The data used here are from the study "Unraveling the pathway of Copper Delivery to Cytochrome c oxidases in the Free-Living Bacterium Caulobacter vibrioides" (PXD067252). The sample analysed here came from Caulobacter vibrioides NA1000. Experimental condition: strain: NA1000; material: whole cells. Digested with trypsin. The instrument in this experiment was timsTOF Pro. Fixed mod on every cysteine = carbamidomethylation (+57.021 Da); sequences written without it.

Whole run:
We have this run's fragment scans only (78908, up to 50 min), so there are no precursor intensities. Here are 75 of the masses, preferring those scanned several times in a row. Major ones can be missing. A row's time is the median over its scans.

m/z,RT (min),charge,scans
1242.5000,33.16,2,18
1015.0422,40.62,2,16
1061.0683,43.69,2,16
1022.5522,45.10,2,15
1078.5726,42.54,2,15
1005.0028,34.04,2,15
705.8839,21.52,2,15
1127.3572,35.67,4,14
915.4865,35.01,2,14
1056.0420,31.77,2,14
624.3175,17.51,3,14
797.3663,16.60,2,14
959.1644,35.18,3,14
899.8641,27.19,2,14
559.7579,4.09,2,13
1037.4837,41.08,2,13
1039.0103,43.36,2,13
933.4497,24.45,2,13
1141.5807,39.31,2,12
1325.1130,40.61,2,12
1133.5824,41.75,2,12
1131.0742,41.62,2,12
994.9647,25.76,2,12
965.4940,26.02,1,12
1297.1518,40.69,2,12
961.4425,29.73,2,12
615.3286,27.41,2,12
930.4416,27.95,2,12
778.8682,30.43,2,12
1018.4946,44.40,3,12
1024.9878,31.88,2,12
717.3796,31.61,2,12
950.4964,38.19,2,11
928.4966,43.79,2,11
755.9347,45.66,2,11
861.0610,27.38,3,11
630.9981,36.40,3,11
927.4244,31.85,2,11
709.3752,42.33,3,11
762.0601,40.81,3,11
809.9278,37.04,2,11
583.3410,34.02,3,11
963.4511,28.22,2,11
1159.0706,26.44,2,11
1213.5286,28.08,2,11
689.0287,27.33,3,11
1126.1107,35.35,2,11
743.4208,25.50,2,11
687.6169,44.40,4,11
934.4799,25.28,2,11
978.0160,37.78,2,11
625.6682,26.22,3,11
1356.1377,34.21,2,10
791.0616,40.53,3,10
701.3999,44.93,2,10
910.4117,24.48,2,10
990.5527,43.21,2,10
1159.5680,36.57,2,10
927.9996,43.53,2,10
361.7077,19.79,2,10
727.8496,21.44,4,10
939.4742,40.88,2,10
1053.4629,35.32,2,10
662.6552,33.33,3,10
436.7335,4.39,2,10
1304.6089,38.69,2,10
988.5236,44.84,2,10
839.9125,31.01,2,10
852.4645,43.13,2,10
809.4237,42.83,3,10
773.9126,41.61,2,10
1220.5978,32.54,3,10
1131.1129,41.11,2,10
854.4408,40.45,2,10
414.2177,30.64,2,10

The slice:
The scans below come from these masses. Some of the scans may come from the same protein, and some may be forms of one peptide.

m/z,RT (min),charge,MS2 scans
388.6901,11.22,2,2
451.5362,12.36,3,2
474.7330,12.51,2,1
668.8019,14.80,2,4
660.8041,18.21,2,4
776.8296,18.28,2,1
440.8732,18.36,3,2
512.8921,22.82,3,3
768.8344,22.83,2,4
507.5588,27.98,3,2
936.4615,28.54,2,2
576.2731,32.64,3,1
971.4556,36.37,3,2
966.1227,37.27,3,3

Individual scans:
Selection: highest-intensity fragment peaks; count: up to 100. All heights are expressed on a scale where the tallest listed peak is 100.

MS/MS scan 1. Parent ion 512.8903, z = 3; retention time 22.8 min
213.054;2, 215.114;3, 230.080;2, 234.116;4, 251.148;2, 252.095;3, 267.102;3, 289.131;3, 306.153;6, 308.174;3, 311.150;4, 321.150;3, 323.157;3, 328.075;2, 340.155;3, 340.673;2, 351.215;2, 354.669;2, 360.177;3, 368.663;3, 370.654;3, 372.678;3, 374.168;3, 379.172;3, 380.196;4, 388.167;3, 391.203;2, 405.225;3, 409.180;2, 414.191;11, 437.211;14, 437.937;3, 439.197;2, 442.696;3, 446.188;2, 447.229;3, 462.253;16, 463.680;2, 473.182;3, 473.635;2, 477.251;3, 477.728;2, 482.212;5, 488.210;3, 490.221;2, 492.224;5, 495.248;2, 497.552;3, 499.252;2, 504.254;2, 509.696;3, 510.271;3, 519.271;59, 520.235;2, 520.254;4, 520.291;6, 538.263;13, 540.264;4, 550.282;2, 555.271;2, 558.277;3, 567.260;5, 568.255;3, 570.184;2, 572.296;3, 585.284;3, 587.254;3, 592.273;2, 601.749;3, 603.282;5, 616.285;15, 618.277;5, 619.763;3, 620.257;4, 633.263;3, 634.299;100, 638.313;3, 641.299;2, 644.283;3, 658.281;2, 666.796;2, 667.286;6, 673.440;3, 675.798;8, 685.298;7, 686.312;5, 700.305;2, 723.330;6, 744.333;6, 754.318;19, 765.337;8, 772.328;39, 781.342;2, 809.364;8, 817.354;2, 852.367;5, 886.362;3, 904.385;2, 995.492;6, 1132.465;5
Candidate peptides: {"GEIHTM[Oxidation]SMDGGVMR": "99%"}
Source protein: Copper(I)-binding protein (CCNA_03617, A0A0H3CFF5)
Peak annotations: int(IH) 251.148; y2-NH3 289.131; y7-H2O++ 374.168; y3 405.225; b4 437.211; y4 462.253; int(HTM[Oxidation]S) 473.182; b9++ 509.696; y5 519.271; b5-H2O 520.254; b5 538.263; y6-H2O 616.285; y6 634.299; y12-H2O++ 666.796; b6-H2O 667.286; y12++ 675.798; b6 685.298; a7 744.333; b7-H2O 754.318; y7 765.337; b7 772.328; y8 852.367

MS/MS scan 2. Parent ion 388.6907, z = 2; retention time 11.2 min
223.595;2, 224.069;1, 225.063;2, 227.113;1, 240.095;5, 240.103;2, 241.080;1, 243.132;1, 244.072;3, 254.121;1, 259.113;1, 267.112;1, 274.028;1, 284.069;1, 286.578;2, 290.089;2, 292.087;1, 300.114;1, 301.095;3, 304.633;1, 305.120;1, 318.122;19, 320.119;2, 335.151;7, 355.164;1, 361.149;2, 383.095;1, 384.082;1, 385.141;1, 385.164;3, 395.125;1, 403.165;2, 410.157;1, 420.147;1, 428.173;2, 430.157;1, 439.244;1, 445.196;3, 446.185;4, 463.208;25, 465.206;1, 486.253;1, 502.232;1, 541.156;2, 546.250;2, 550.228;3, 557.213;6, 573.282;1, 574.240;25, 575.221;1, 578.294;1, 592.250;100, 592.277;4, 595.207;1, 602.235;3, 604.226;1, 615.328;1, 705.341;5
Candidate peptides: {"AIEAGCR": "60%", "AIAEGCR": "15%"}
Two adjacent residues could be the other way round.
Peak annotations, taking the likeliest candidate: y4-NH3++ 223.595; int(IE) 243.132; y2-NH3 318.122; y2 335.151; y4-H2O 445.196; y4-NH3 446.185; y4 463.208; y5-H2O 574.240; y5-NH3 575.221; y5 592.250; y6 705.341

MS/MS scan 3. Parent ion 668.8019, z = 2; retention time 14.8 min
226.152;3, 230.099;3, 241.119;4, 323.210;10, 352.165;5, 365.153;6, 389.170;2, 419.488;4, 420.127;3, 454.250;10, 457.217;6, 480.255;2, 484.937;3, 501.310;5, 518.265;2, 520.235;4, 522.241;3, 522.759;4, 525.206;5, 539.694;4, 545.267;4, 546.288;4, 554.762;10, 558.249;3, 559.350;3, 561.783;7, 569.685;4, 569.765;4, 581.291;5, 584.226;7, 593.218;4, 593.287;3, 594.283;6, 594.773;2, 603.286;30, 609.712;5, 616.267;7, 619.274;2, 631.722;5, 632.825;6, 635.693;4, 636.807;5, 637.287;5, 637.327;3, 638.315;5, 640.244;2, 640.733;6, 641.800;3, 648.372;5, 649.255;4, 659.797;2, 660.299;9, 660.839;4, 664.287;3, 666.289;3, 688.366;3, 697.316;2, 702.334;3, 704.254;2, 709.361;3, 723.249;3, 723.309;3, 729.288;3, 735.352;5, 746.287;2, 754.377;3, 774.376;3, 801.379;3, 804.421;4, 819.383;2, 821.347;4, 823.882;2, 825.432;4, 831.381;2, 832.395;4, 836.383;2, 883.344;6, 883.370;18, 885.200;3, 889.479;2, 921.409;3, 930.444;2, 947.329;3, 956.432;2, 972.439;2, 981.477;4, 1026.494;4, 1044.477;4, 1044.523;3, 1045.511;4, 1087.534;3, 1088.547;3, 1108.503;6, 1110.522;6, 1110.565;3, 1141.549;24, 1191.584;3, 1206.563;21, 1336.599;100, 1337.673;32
Candidate peptides: {"MPPKPAMSGM[Oxidation]HH": "85%", "MPPKPAM[Oxidation]SGMHH": "5%"}
Positional isomers that this scan does not fully resolve.
Source protein: Copper(I)-binding protein (CCNA_03617, A0A0H3CFF5)
Peak annotations, taking the likeliest candidate: b4 454.250; y10-CH4SO++ 522.759; y10++ 554.762; y5 584.226; y11-H2O++ 594.283; y11-NH3++ 594.773; y11++ 603.286; precursor-CH4SO++ 636.807; precursor-H2O++ 659.797; precursor-NH3++ 660.299; y8 883.344; b10 1044.477; y10 1108.503; precursor 1336.599

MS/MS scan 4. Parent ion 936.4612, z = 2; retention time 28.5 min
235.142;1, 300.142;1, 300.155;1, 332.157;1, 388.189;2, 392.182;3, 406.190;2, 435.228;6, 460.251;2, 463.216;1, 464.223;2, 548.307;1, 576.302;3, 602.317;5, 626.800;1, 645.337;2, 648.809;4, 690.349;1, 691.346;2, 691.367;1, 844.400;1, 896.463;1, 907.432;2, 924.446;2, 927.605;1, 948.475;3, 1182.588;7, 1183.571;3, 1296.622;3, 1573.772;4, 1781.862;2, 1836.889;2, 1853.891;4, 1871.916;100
Candidate peptides: {"AIDYLNPHGTSTPVGDSK": "90%"}
Source protein: 3-oxoacyl-[acyl-carrier-protein] synthase 1 (CCNA_03835, A0A0H3CCM3)
Peak annotations: b3 300.155; y4-H2O 388.189; int(IDY) 392.182; y4 406.190; b4 463.216; a5 548.307; b5 576.302; y6 602.317; b12-H2O++ 626.800; y13++ 648.809; b6 690.349; y16++ 844.400; a8 896.463; b8-NH3 907.432; b8 924.446; y10 948.475; y12 1182.588; y13 1296.622; precursor 1871.916

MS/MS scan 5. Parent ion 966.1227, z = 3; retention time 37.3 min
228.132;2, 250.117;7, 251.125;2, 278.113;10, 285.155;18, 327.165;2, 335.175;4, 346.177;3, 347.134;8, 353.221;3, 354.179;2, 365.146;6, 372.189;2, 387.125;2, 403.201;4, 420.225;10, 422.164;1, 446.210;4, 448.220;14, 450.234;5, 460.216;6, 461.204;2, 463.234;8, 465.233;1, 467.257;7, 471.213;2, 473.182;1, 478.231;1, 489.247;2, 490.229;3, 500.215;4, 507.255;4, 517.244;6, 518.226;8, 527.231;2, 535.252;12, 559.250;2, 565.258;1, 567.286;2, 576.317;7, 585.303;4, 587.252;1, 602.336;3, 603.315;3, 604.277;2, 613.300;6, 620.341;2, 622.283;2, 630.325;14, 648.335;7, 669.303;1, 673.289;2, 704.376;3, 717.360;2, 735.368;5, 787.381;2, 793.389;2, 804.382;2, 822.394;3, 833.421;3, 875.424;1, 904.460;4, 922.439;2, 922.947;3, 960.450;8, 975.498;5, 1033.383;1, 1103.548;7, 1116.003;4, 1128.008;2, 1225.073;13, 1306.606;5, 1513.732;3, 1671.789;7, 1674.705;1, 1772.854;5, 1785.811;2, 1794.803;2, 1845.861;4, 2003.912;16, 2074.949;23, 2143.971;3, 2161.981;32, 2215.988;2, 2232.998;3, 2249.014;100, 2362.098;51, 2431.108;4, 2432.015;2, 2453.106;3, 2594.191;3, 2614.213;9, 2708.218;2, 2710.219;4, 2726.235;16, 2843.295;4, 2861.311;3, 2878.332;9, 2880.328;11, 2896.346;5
Candidate peptides: {"GINYSISSACATSAHCIGAAAEQIQMGK": "99%"}
Source protein: 3-oxoacyl-[acyl-carrier-protein] synthase 1 (CCNA_03835, A0A0H3CCM3)
Peak annotations: int(NY-CO) 250.117; int(NY) 278.113; b3 285.155; y3 335.175; int(NYS-H2O) 347.134; int(NYS) 365.146; a4 420.225; y4-NH3 446.210; b4 448.220; y4 463.234; int(INYS) 478.231; a5 507.255; b5-H2O 517.244; b5-NH3 518.226; b5 535.252; y5 576.317; a6 620.341; b6-H2O 630.325; b6 648.335; y6 704.376; b7-H2O 717.360; b7 735.368; b8-H2O 804.382; b8 822.394; y7 833.421; b9-H2O 875.424; y8 904.460; y18++ 922.439; y18++ isotope 922.947; precursor-NH3+++ 960.450; y9 975.498; y11 1103.548; y22-H2O++ 1116.003; y24++ 1225.073; y25++ 1306.606; y14 1513.732; y16 1671.789; y17 1772.854; y19 2003.912; y20 2074.949; y21-H2O 2143.971; y21 2161.981; y22 2249.014; y23 2362.098; y24-H2O 2431.108; y25-H2O 2594.191; y26-H2O 2708.218; y26 2726.235; precursor 2896.346

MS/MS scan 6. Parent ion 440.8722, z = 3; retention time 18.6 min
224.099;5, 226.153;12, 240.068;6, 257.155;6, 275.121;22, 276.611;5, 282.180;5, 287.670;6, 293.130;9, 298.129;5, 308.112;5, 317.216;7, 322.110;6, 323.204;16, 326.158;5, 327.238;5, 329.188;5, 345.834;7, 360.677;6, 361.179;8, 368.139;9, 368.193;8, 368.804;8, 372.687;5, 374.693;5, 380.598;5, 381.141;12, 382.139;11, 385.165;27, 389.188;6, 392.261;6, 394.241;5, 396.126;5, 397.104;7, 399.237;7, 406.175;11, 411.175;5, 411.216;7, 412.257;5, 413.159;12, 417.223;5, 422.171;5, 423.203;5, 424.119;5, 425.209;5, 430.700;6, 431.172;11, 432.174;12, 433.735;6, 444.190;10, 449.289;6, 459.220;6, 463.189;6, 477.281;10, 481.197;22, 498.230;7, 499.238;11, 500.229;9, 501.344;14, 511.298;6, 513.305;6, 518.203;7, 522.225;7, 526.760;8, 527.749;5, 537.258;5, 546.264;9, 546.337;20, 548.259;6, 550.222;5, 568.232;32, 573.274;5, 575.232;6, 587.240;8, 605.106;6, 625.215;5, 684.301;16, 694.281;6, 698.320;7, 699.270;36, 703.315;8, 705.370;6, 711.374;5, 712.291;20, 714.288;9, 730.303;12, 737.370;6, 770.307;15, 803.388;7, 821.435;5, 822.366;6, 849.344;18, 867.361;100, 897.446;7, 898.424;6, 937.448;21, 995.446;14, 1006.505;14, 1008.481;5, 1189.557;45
Candidate peptides: {"MPPKPAMSGMHH": "99%"}
Source protein: Copper(I)-binding protein (CCNA_03617, A0A0H3CFF5)
Peak annotations: y2 293.130; b3 326.158; b7-H2O++ 368.193; int(SGMH) 413.159; int(PAMSG) 444.190; y4-H2O 463.189; y4 481.197; y9++ 498.230; y5-H2O 550.222; y5 568.232; int(PAMSGM) 575.232; y6 699.270; y7 770.307; y8-H2O 849.344; y8 867.361; y9 995.446; y11 1189.557

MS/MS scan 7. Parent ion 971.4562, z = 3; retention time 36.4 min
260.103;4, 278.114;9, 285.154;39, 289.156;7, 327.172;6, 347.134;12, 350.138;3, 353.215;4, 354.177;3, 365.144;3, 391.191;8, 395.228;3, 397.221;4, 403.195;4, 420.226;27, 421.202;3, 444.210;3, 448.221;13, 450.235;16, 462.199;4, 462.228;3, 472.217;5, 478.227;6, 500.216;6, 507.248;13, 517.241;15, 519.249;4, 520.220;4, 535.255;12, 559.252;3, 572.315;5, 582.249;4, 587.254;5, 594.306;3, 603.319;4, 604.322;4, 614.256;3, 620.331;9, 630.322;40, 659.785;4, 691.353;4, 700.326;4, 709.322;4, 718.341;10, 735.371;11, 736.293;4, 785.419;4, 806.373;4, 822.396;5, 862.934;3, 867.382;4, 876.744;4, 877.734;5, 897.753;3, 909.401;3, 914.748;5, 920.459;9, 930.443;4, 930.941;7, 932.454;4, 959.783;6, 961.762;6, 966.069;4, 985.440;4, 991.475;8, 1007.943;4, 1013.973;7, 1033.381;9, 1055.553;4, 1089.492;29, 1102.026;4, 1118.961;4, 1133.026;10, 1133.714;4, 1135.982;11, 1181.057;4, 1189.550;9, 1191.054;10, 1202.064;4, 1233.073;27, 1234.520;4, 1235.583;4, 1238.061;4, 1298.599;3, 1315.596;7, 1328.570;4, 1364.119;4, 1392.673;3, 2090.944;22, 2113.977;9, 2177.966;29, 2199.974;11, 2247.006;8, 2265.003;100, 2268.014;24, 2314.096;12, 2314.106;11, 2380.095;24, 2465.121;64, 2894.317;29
Against scan 5, the neutral mass is about 16.00 Da heavier. Recurring here: that scan's b3, b4, b5, b7 and b8. Shifted by that mass, divided by the ion's charge: scan 5's y8 to 920.459, y18++ to 930.443, y20 to 2090.944, y21 to 2177.966, y22 to 2265.003.
Candidate peptides: {"GINYSISSACATSAHCIGAAAEQIQM[Oxidation]GK": "90%"}
Source protein: 3-oxoacyl-[acyl-carrier-protein] synthase 1 (CCNA_03835, A0A0H3CCM3)
Peak annotations: int(NY) 278.114; b3 285.154; int(NYS-H2O) 347.134; int(NYS) 365.144; a4 420.226; b4 448.221; y4-NH3 462.199; int(INYS) 478.227; b5-H2O 517.241; b5 535.255; b6-H2O 630.322; b7-NH3 718.341; b7 735.371; y7-CH4SO 785.419; b8 822.396; y26+++ 914.748; y8 920.459; y18++ 930.443; y18++ isotope 930.941; y9 991.475; y11-CH4SO 1055.553; y21++ 1089.492; y22++ 1133.026; y23-NH3++ 1181.057; y23++ 1189.550; y24++ 1233.073; y13 1392.673; y20 2090.944; y21-CH4SO 2113.977; y21 2177.966; y22-H2O 2247.006; y22 2265.003; y23-CH4SO 2314.096; y24 2465.121

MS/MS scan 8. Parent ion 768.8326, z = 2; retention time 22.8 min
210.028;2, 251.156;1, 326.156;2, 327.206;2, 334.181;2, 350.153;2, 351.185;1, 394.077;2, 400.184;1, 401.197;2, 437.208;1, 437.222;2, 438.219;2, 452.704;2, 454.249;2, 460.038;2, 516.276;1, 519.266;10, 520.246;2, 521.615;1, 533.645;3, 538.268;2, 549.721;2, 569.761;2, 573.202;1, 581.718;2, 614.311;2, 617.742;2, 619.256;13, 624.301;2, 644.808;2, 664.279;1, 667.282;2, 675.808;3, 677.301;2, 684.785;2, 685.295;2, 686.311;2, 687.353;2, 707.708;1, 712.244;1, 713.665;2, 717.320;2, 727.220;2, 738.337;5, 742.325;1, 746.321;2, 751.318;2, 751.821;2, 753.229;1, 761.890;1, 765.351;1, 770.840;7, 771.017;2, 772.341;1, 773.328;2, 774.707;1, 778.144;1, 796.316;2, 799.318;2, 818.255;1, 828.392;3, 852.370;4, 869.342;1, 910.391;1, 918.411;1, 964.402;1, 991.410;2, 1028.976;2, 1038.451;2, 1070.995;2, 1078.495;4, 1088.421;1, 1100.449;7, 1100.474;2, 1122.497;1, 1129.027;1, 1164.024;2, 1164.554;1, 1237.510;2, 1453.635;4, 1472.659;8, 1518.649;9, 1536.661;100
The same neutral mass as scan 1, at another charge and at about the same time. The peaks in common include that scan's b4, b5, b6, b7, y5, y7, y8 and y12++.
Candidate peptides: {"GEIHTM[Oxidation]SMDGGVMR": "99%"}
Source protein: Copper(I)-binding protein (CCNA_03617, A0A0H3CFF5)
Peak annotations: b4 437.208; y5 519.266; b5-H2O 520.246; b5 538.268; y11++ 619.256; b6-H2O 667.282; y12++ 675.808; b6 685.295; y7 765.351; b7 772.341; y8 852.370; y10 1100.449; y11 1237.510; precursor 1536.661

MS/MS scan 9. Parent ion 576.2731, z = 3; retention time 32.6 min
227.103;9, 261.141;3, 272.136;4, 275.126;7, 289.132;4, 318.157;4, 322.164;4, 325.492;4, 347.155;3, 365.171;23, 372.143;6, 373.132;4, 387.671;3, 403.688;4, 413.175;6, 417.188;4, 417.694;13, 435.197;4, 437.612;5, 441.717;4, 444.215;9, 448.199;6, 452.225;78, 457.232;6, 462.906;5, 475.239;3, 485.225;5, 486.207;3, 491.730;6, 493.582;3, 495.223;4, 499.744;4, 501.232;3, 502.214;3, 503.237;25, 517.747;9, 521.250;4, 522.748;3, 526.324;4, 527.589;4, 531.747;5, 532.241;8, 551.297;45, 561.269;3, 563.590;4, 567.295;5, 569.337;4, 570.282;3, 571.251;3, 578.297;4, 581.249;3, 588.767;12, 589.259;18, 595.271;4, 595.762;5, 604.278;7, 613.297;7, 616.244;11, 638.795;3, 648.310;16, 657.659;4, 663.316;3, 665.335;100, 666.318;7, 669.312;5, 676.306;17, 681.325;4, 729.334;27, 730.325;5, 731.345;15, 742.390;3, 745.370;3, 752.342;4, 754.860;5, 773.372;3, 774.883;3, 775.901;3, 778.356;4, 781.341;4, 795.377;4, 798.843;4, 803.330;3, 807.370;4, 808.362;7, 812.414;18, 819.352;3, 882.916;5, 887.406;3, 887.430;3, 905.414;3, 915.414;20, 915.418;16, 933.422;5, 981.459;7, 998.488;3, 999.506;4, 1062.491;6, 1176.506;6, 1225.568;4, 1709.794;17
Candidate peptides: {"LDHHPEWFNVYNR": "99%"}
Source protein: Putative pterin-4-alpha-carbinolamine dehydratase (CCNA_00245, B8GYB5)
Peak annotations: int(PE) 227.103; y2-NH3 272.136; int(HH) 275.126; b6++ 365.171; y3-NH3 435.197; int(WFN) 448.199; y3 452.225; a4 475.239; b4-H2O 485.225; y7++ 499.744; b4 503.237; b8-H2O++ 522.748; b8++ 531.747; y4 551.297; b9++ 588.767; y9-NH3++ 604.278; y5-NH3 648.310; y5 665.335; y10++ 681.325; b6 729.334; y6-NH3 795.377; y12-NH3++ 798.843; y12++ 807.370; y6 812.414; b7 915.414; y7-NH3 981.459; y7 998.488; b8 1062.491

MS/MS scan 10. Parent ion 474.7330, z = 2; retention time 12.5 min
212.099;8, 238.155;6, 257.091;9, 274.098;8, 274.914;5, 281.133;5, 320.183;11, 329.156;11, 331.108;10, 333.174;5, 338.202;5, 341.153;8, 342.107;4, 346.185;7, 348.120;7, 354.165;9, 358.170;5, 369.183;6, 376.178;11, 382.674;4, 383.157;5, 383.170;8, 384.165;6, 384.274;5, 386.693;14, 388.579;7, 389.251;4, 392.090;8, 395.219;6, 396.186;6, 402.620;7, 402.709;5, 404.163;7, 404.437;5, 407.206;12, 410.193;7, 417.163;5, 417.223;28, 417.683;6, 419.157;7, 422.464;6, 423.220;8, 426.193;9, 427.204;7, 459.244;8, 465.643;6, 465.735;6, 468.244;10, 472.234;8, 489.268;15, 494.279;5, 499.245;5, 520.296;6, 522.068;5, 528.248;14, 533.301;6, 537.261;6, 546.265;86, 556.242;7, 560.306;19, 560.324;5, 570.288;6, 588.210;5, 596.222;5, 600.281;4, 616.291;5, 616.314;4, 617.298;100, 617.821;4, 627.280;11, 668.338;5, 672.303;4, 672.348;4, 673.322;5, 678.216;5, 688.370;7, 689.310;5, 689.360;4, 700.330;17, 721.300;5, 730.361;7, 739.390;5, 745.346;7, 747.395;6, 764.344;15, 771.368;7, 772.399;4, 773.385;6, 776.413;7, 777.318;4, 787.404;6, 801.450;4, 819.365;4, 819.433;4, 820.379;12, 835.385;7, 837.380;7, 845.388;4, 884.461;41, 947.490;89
Candidate peptides: {"LAM[Oxidation]AEAGNR": "99%"}
Source protein: 3-oxoacyl-[acyl-carrier-protein] synthase 1 (CCNA_03835, A0A0H3CCM3)
Peak annotations: y3-NH3 329.156; y3 346.185; y7++ 382.674; y4 417.223; precursor-H2O++ 465.735; y5-H2O 528.248; y5 546.265; y6-NH3 600.281; y6 617.298; y7 764.344; y8 835.385

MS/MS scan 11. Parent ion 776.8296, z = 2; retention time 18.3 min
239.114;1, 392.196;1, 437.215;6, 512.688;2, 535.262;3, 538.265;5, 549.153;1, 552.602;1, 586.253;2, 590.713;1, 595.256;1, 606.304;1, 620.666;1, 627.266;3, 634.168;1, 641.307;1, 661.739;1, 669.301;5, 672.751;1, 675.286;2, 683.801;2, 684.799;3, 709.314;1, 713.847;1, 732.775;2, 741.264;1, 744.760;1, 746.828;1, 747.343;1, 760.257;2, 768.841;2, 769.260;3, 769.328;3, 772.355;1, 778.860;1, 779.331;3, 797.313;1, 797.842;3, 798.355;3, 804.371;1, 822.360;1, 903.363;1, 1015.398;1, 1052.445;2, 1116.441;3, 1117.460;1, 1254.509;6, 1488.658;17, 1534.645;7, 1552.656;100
Relative to scan 8, the neutral mass is about 15.99 Da heavier. Recurring here: scan 8's b4 and b5. Moved by the same mass, divided by the ion's charge: scan 8's y5 to 535.262, y10 to 1116.441, y11++ to 627.266, y12++ to 683.801.
Candidate peptides: {"GEIHTMSM[Oxidation]DGGVM[Oxidation]R": "98%"}
Source protein: Copper(I)-binding protein (CCNA_03617, A0A0H3CFF5)
Peak annotations: b4 437.215; y5 535.262; b5 538.265; y11-CH4SO++ 595.256; y11++ 627.266; a6 641.307; b6 669.301; y12-NH3++ 675.286; y12++ 683.801; y7-H2O 779.331; y7 797.313; b8 903.363; y9 1015.398; y10-CH4SO 1052.445; y10 1116.441; precursor 1552.656

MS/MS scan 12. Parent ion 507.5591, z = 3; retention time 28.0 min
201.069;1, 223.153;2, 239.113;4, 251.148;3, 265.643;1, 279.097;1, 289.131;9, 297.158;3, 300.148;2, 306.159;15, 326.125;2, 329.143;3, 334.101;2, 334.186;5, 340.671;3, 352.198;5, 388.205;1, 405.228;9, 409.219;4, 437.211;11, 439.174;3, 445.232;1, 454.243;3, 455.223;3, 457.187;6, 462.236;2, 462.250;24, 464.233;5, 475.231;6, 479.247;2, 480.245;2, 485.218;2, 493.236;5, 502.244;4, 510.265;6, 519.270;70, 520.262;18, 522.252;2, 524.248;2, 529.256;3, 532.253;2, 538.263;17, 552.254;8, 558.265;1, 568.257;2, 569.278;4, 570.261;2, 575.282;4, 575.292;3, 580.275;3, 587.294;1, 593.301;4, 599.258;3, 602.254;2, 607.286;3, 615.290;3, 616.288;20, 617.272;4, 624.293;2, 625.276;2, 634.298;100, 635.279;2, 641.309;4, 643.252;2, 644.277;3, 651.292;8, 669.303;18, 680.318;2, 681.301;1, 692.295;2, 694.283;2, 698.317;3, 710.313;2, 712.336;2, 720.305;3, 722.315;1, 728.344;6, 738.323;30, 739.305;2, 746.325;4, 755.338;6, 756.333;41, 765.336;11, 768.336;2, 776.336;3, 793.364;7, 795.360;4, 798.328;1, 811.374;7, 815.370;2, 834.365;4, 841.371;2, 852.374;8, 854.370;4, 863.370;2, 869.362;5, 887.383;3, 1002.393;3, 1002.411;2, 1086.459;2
Against scan 1, the neutral mass is about 15.99 Da lighter. The peaks in common include that scan's b4, b5, y3, y4, y5, y6, y7 and y8. Shifted by that mass: that scan's b6 to 669.303, b7 to 756.333.
Candidate peptides: {"GEIHTMSMDGGVMR": "99%"}
Source protein: Copper(I)-binding protein (CCNA_03617, A0A0H3CFF5)
Peak annotations: int(HT) 239.113; int(IH) 251.148; y2-NH3 289.131; y2 306.159; int(IHT-H2O) 334.186; int(IHT) 352.198; y3-NH3 388.205; y3 405.228; a4 409.219; b4 437.211; int(HTMS) 457.187; y4 462.250; y5-NH3 502.244; a5 510.265; y5 519.270; b5 538.263; b12-H2O++ 599.258; y11-H2O++ 602.254; y6-H2O 616.288; y6-NH3 617.272; y6 634.298; a6 641.309; b6-H2O 651.292; b6 669.303; a7 728.344; b7-H2O 738.323; b7 756.333; y7 765.336; y8-H2O 834.365; y8 852.374; b8-H2O 869.362; b8 887.383; b9 1002.411

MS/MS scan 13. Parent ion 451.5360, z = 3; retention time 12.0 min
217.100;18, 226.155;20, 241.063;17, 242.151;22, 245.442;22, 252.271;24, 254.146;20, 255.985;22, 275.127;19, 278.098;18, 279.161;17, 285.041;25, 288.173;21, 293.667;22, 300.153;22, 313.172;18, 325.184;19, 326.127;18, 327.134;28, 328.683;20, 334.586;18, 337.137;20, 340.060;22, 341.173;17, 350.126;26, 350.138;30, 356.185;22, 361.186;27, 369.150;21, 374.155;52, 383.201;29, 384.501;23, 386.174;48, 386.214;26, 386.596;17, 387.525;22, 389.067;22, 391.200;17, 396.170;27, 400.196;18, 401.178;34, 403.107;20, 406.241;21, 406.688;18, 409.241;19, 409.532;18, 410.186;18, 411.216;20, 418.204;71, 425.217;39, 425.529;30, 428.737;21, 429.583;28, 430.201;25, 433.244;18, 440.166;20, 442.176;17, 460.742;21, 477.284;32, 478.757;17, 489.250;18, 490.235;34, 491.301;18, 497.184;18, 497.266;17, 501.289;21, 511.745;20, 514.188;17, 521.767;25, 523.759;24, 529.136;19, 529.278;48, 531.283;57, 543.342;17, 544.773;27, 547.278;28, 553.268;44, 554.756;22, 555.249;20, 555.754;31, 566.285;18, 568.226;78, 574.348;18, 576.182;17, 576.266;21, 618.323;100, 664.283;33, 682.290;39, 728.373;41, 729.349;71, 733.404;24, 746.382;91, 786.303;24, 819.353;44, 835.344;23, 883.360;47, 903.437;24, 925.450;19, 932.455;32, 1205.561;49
Candidate peptides: {"M[Oxidation]PPKPAM[Oxidation]SGMHH": "85%", "M[Oxidation]PPKPAMSGM[Oxidation]HH": "5%"}
Positional isomers that this scan does not fully resolve.
Source protein: Copper(I)-binding protein (CCNA_03617, A0A0H3CFF5)
Peak annotations, taking the likeliest candidate: a2 217.100; y2-H2O 275.127; precursor-CH4SO+++ 430.201; y8++ 442.176; y10++ 554.756; y5 568.226; y7 786.303; y8-CH4SO 819.353; y8 883.360; y11 1205.561

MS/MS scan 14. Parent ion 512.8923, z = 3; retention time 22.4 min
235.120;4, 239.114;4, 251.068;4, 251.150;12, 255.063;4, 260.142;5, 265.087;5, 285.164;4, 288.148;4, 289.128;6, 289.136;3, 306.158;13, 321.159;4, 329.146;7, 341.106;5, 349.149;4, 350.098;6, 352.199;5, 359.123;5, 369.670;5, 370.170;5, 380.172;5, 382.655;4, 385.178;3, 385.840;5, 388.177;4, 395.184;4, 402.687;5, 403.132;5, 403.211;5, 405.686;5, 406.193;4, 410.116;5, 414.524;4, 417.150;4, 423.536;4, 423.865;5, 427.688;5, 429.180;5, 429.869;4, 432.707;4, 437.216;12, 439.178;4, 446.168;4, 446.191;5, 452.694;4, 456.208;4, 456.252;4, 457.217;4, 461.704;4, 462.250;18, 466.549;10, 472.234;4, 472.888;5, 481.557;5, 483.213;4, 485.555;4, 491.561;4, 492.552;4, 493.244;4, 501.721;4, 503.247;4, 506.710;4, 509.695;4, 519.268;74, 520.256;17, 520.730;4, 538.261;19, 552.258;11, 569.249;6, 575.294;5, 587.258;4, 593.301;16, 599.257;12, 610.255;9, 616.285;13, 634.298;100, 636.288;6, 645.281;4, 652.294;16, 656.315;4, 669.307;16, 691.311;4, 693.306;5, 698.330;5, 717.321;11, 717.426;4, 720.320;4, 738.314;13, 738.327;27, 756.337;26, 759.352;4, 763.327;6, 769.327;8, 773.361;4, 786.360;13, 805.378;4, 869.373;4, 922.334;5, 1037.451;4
The same neutral mass as scan 8, at another charge and at about the same time. A modification may sit on another residue here, which would move the fragments between the two sites. The peaks in common include that scan's b4, b5 and y5.
Candidate peptides: {"GEIHTMSM[Oxidation]DGGVMR": "99%"}
Source protein: Copper(I)-binding protein (CCNA_03617, A0A0H3CFF5)
Peak annotations: int(HT) 239.114; int(IH) 251.150; y5++ 260.142; y2-H2O 288.148; y2-NH3 289.136; y2 306.158; int(DGGV) 329.146; int(IHT) 352.199; b7-H2O++ 369.670; y7-NH3++ 382.655; b4 437.216; y4 462.250; precursor-CH4SO+++ 491.561; b9++ 509.695; y5 519.268; b5-H2O 520.256; b5 538.261; y11-H2O++ 610.255; y6-H2O 616.285; y6 634.298; b6 669.307; b7-H2O 738.327; b7 756.337; y7-H2O 763.327

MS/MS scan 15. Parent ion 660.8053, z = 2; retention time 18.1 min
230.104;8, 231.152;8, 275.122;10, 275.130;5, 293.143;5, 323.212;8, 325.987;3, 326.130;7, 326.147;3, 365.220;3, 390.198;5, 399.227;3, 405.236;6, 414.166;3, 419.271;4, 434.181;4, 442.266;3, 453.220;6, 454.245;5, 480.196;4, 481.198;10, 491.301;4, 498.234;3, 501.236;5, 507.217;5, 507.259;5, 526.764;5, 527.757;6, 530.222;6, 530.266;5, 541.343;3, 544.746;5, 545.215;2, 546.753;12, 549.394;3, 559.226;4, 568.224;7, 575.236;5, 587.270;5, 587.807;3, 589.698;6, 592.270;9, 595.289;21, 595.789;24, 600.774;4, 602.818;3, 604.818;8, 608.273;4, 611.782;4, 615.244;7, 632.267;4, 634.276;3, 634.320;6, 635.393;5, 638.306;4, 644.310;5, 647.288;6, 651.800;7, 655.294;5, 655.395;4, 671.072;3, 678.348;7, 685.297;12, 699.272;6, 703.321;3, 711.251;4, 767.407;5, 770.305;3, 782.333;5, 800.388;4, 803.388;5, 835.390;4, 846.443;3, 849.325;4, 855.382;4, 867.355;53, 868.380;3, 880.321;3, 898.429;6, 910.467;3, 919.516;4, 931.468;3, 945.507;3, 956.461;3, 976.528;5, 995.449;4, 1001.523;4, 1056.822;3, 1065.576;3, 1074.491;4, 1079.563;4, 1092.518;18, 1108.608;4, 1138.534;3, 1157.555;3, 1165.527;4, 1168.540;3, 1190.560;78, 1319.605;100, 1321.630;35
Same neutral mass as scan 6, in a different charge state and at about the same time. Recurring here: that scan's y4, y5, y6, y7, y8, y9 and y9++.
Candidate peptides: {"MPPKPAMSGMHH": "99%"}
Source protein: Copper(I)-binding protein (CCNA_03617, A0A0H3CFF5)
Peak annotations: y2-H2O 275.122; b3 326.147; y8++ 434.181; b4 454.245; y4 481.198; y9++ 498.234; y10++ 546.753; y5 568.224; y11++ 595.289; y11++ isotope 595.789; precursor-H2O++ 651.800; y6 699.272; y7 770.305; y8 867.355; y9 995.449; y10-H2O 1074.491; y10 1092.518; b11 1165.527

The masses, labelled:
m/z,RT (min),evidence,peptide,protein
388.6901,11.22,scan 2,AIEAGCR (uncertain),-
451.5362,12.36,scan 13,M[Oxidation]PPKPAM[Oxidation]SGMHH (site uncertain),Copper(I)-binding protein (A0A0H3CFF5)
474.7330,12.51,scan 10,LAM[Oxidation]AEAGNR,3-oxoacyl-[acyl-carrier-protein] synthase 1 (A0A0H3CCM3)
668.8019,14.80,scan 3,MPPKPAMSGM[Oxidation]HH (site uncertain),Copper(I)-binding protein (A0A0H3CFF5)
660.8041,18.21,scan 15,MPPKPAMSGMHH,Copper(I)-binding protein (A0A0H3CFF5)
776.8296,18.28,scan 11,GEIHTMSM[Oxidation]DGGVM[Oxidation]R,Copper(I)-binding protein (A0A0H3CFF5)
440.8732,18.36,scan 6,MPPKPAMSGMHH,Copper(I)-binding protein (A0A0H3CFF5)
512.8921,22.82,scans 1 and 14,GEIHTM[Oxidation]SMDGGVMR,Copper(I)-binding protein (A0A0H3CFF5)
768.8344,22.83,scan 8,GEIHTM[Oxidation]SMDGGVMR,Copper(I)-binding protein (A0A0H3CFF5)
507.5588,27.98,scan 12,GEIHTMSMDGGVMR,Copper(I)-binding protein (A0A0H3CFF5)
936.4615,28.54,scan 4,AIDYLNPHGTSTPVGDSK,3-oxoacyl-[acyl-carrier-protein] synthase 1 (A0A0H3CCM3)
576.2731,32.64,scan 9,LDHHPEWFNVYNR,CCNA_00245
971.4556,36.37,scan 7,GINYSISSACATSAHCIGAAAEQIQM[Oxidation]GK,3-oxoacyl-[acyl-carrier-protein] synthase 1 (A0A0H3CCM3)
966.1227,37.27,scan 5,GINYSISSACATSAHCIGAAAEQIQMGK,3-oxoacyl-[acyl-carrier-protein] synthase 1 (A0A0H3CCM3)

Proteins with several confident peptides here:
- Scans 1, 3, 6, 8, 11, 12, 13, 14 and 15: 2 peptides of Copper(I)-binding protein (CCNA_03617, A0A0H3CFF5). These scans cover residues 67-80 and 140-151 of its 151 residues.
- Scans 4, 5, 7 and 10: 3 peptides of 3-oxoacyl-[acyl-carrier-protein] synthase 1 (CCNA_03835, A0A0H3CCM3). These scans cover residues 152-179 and 281-307 of its 403 residues.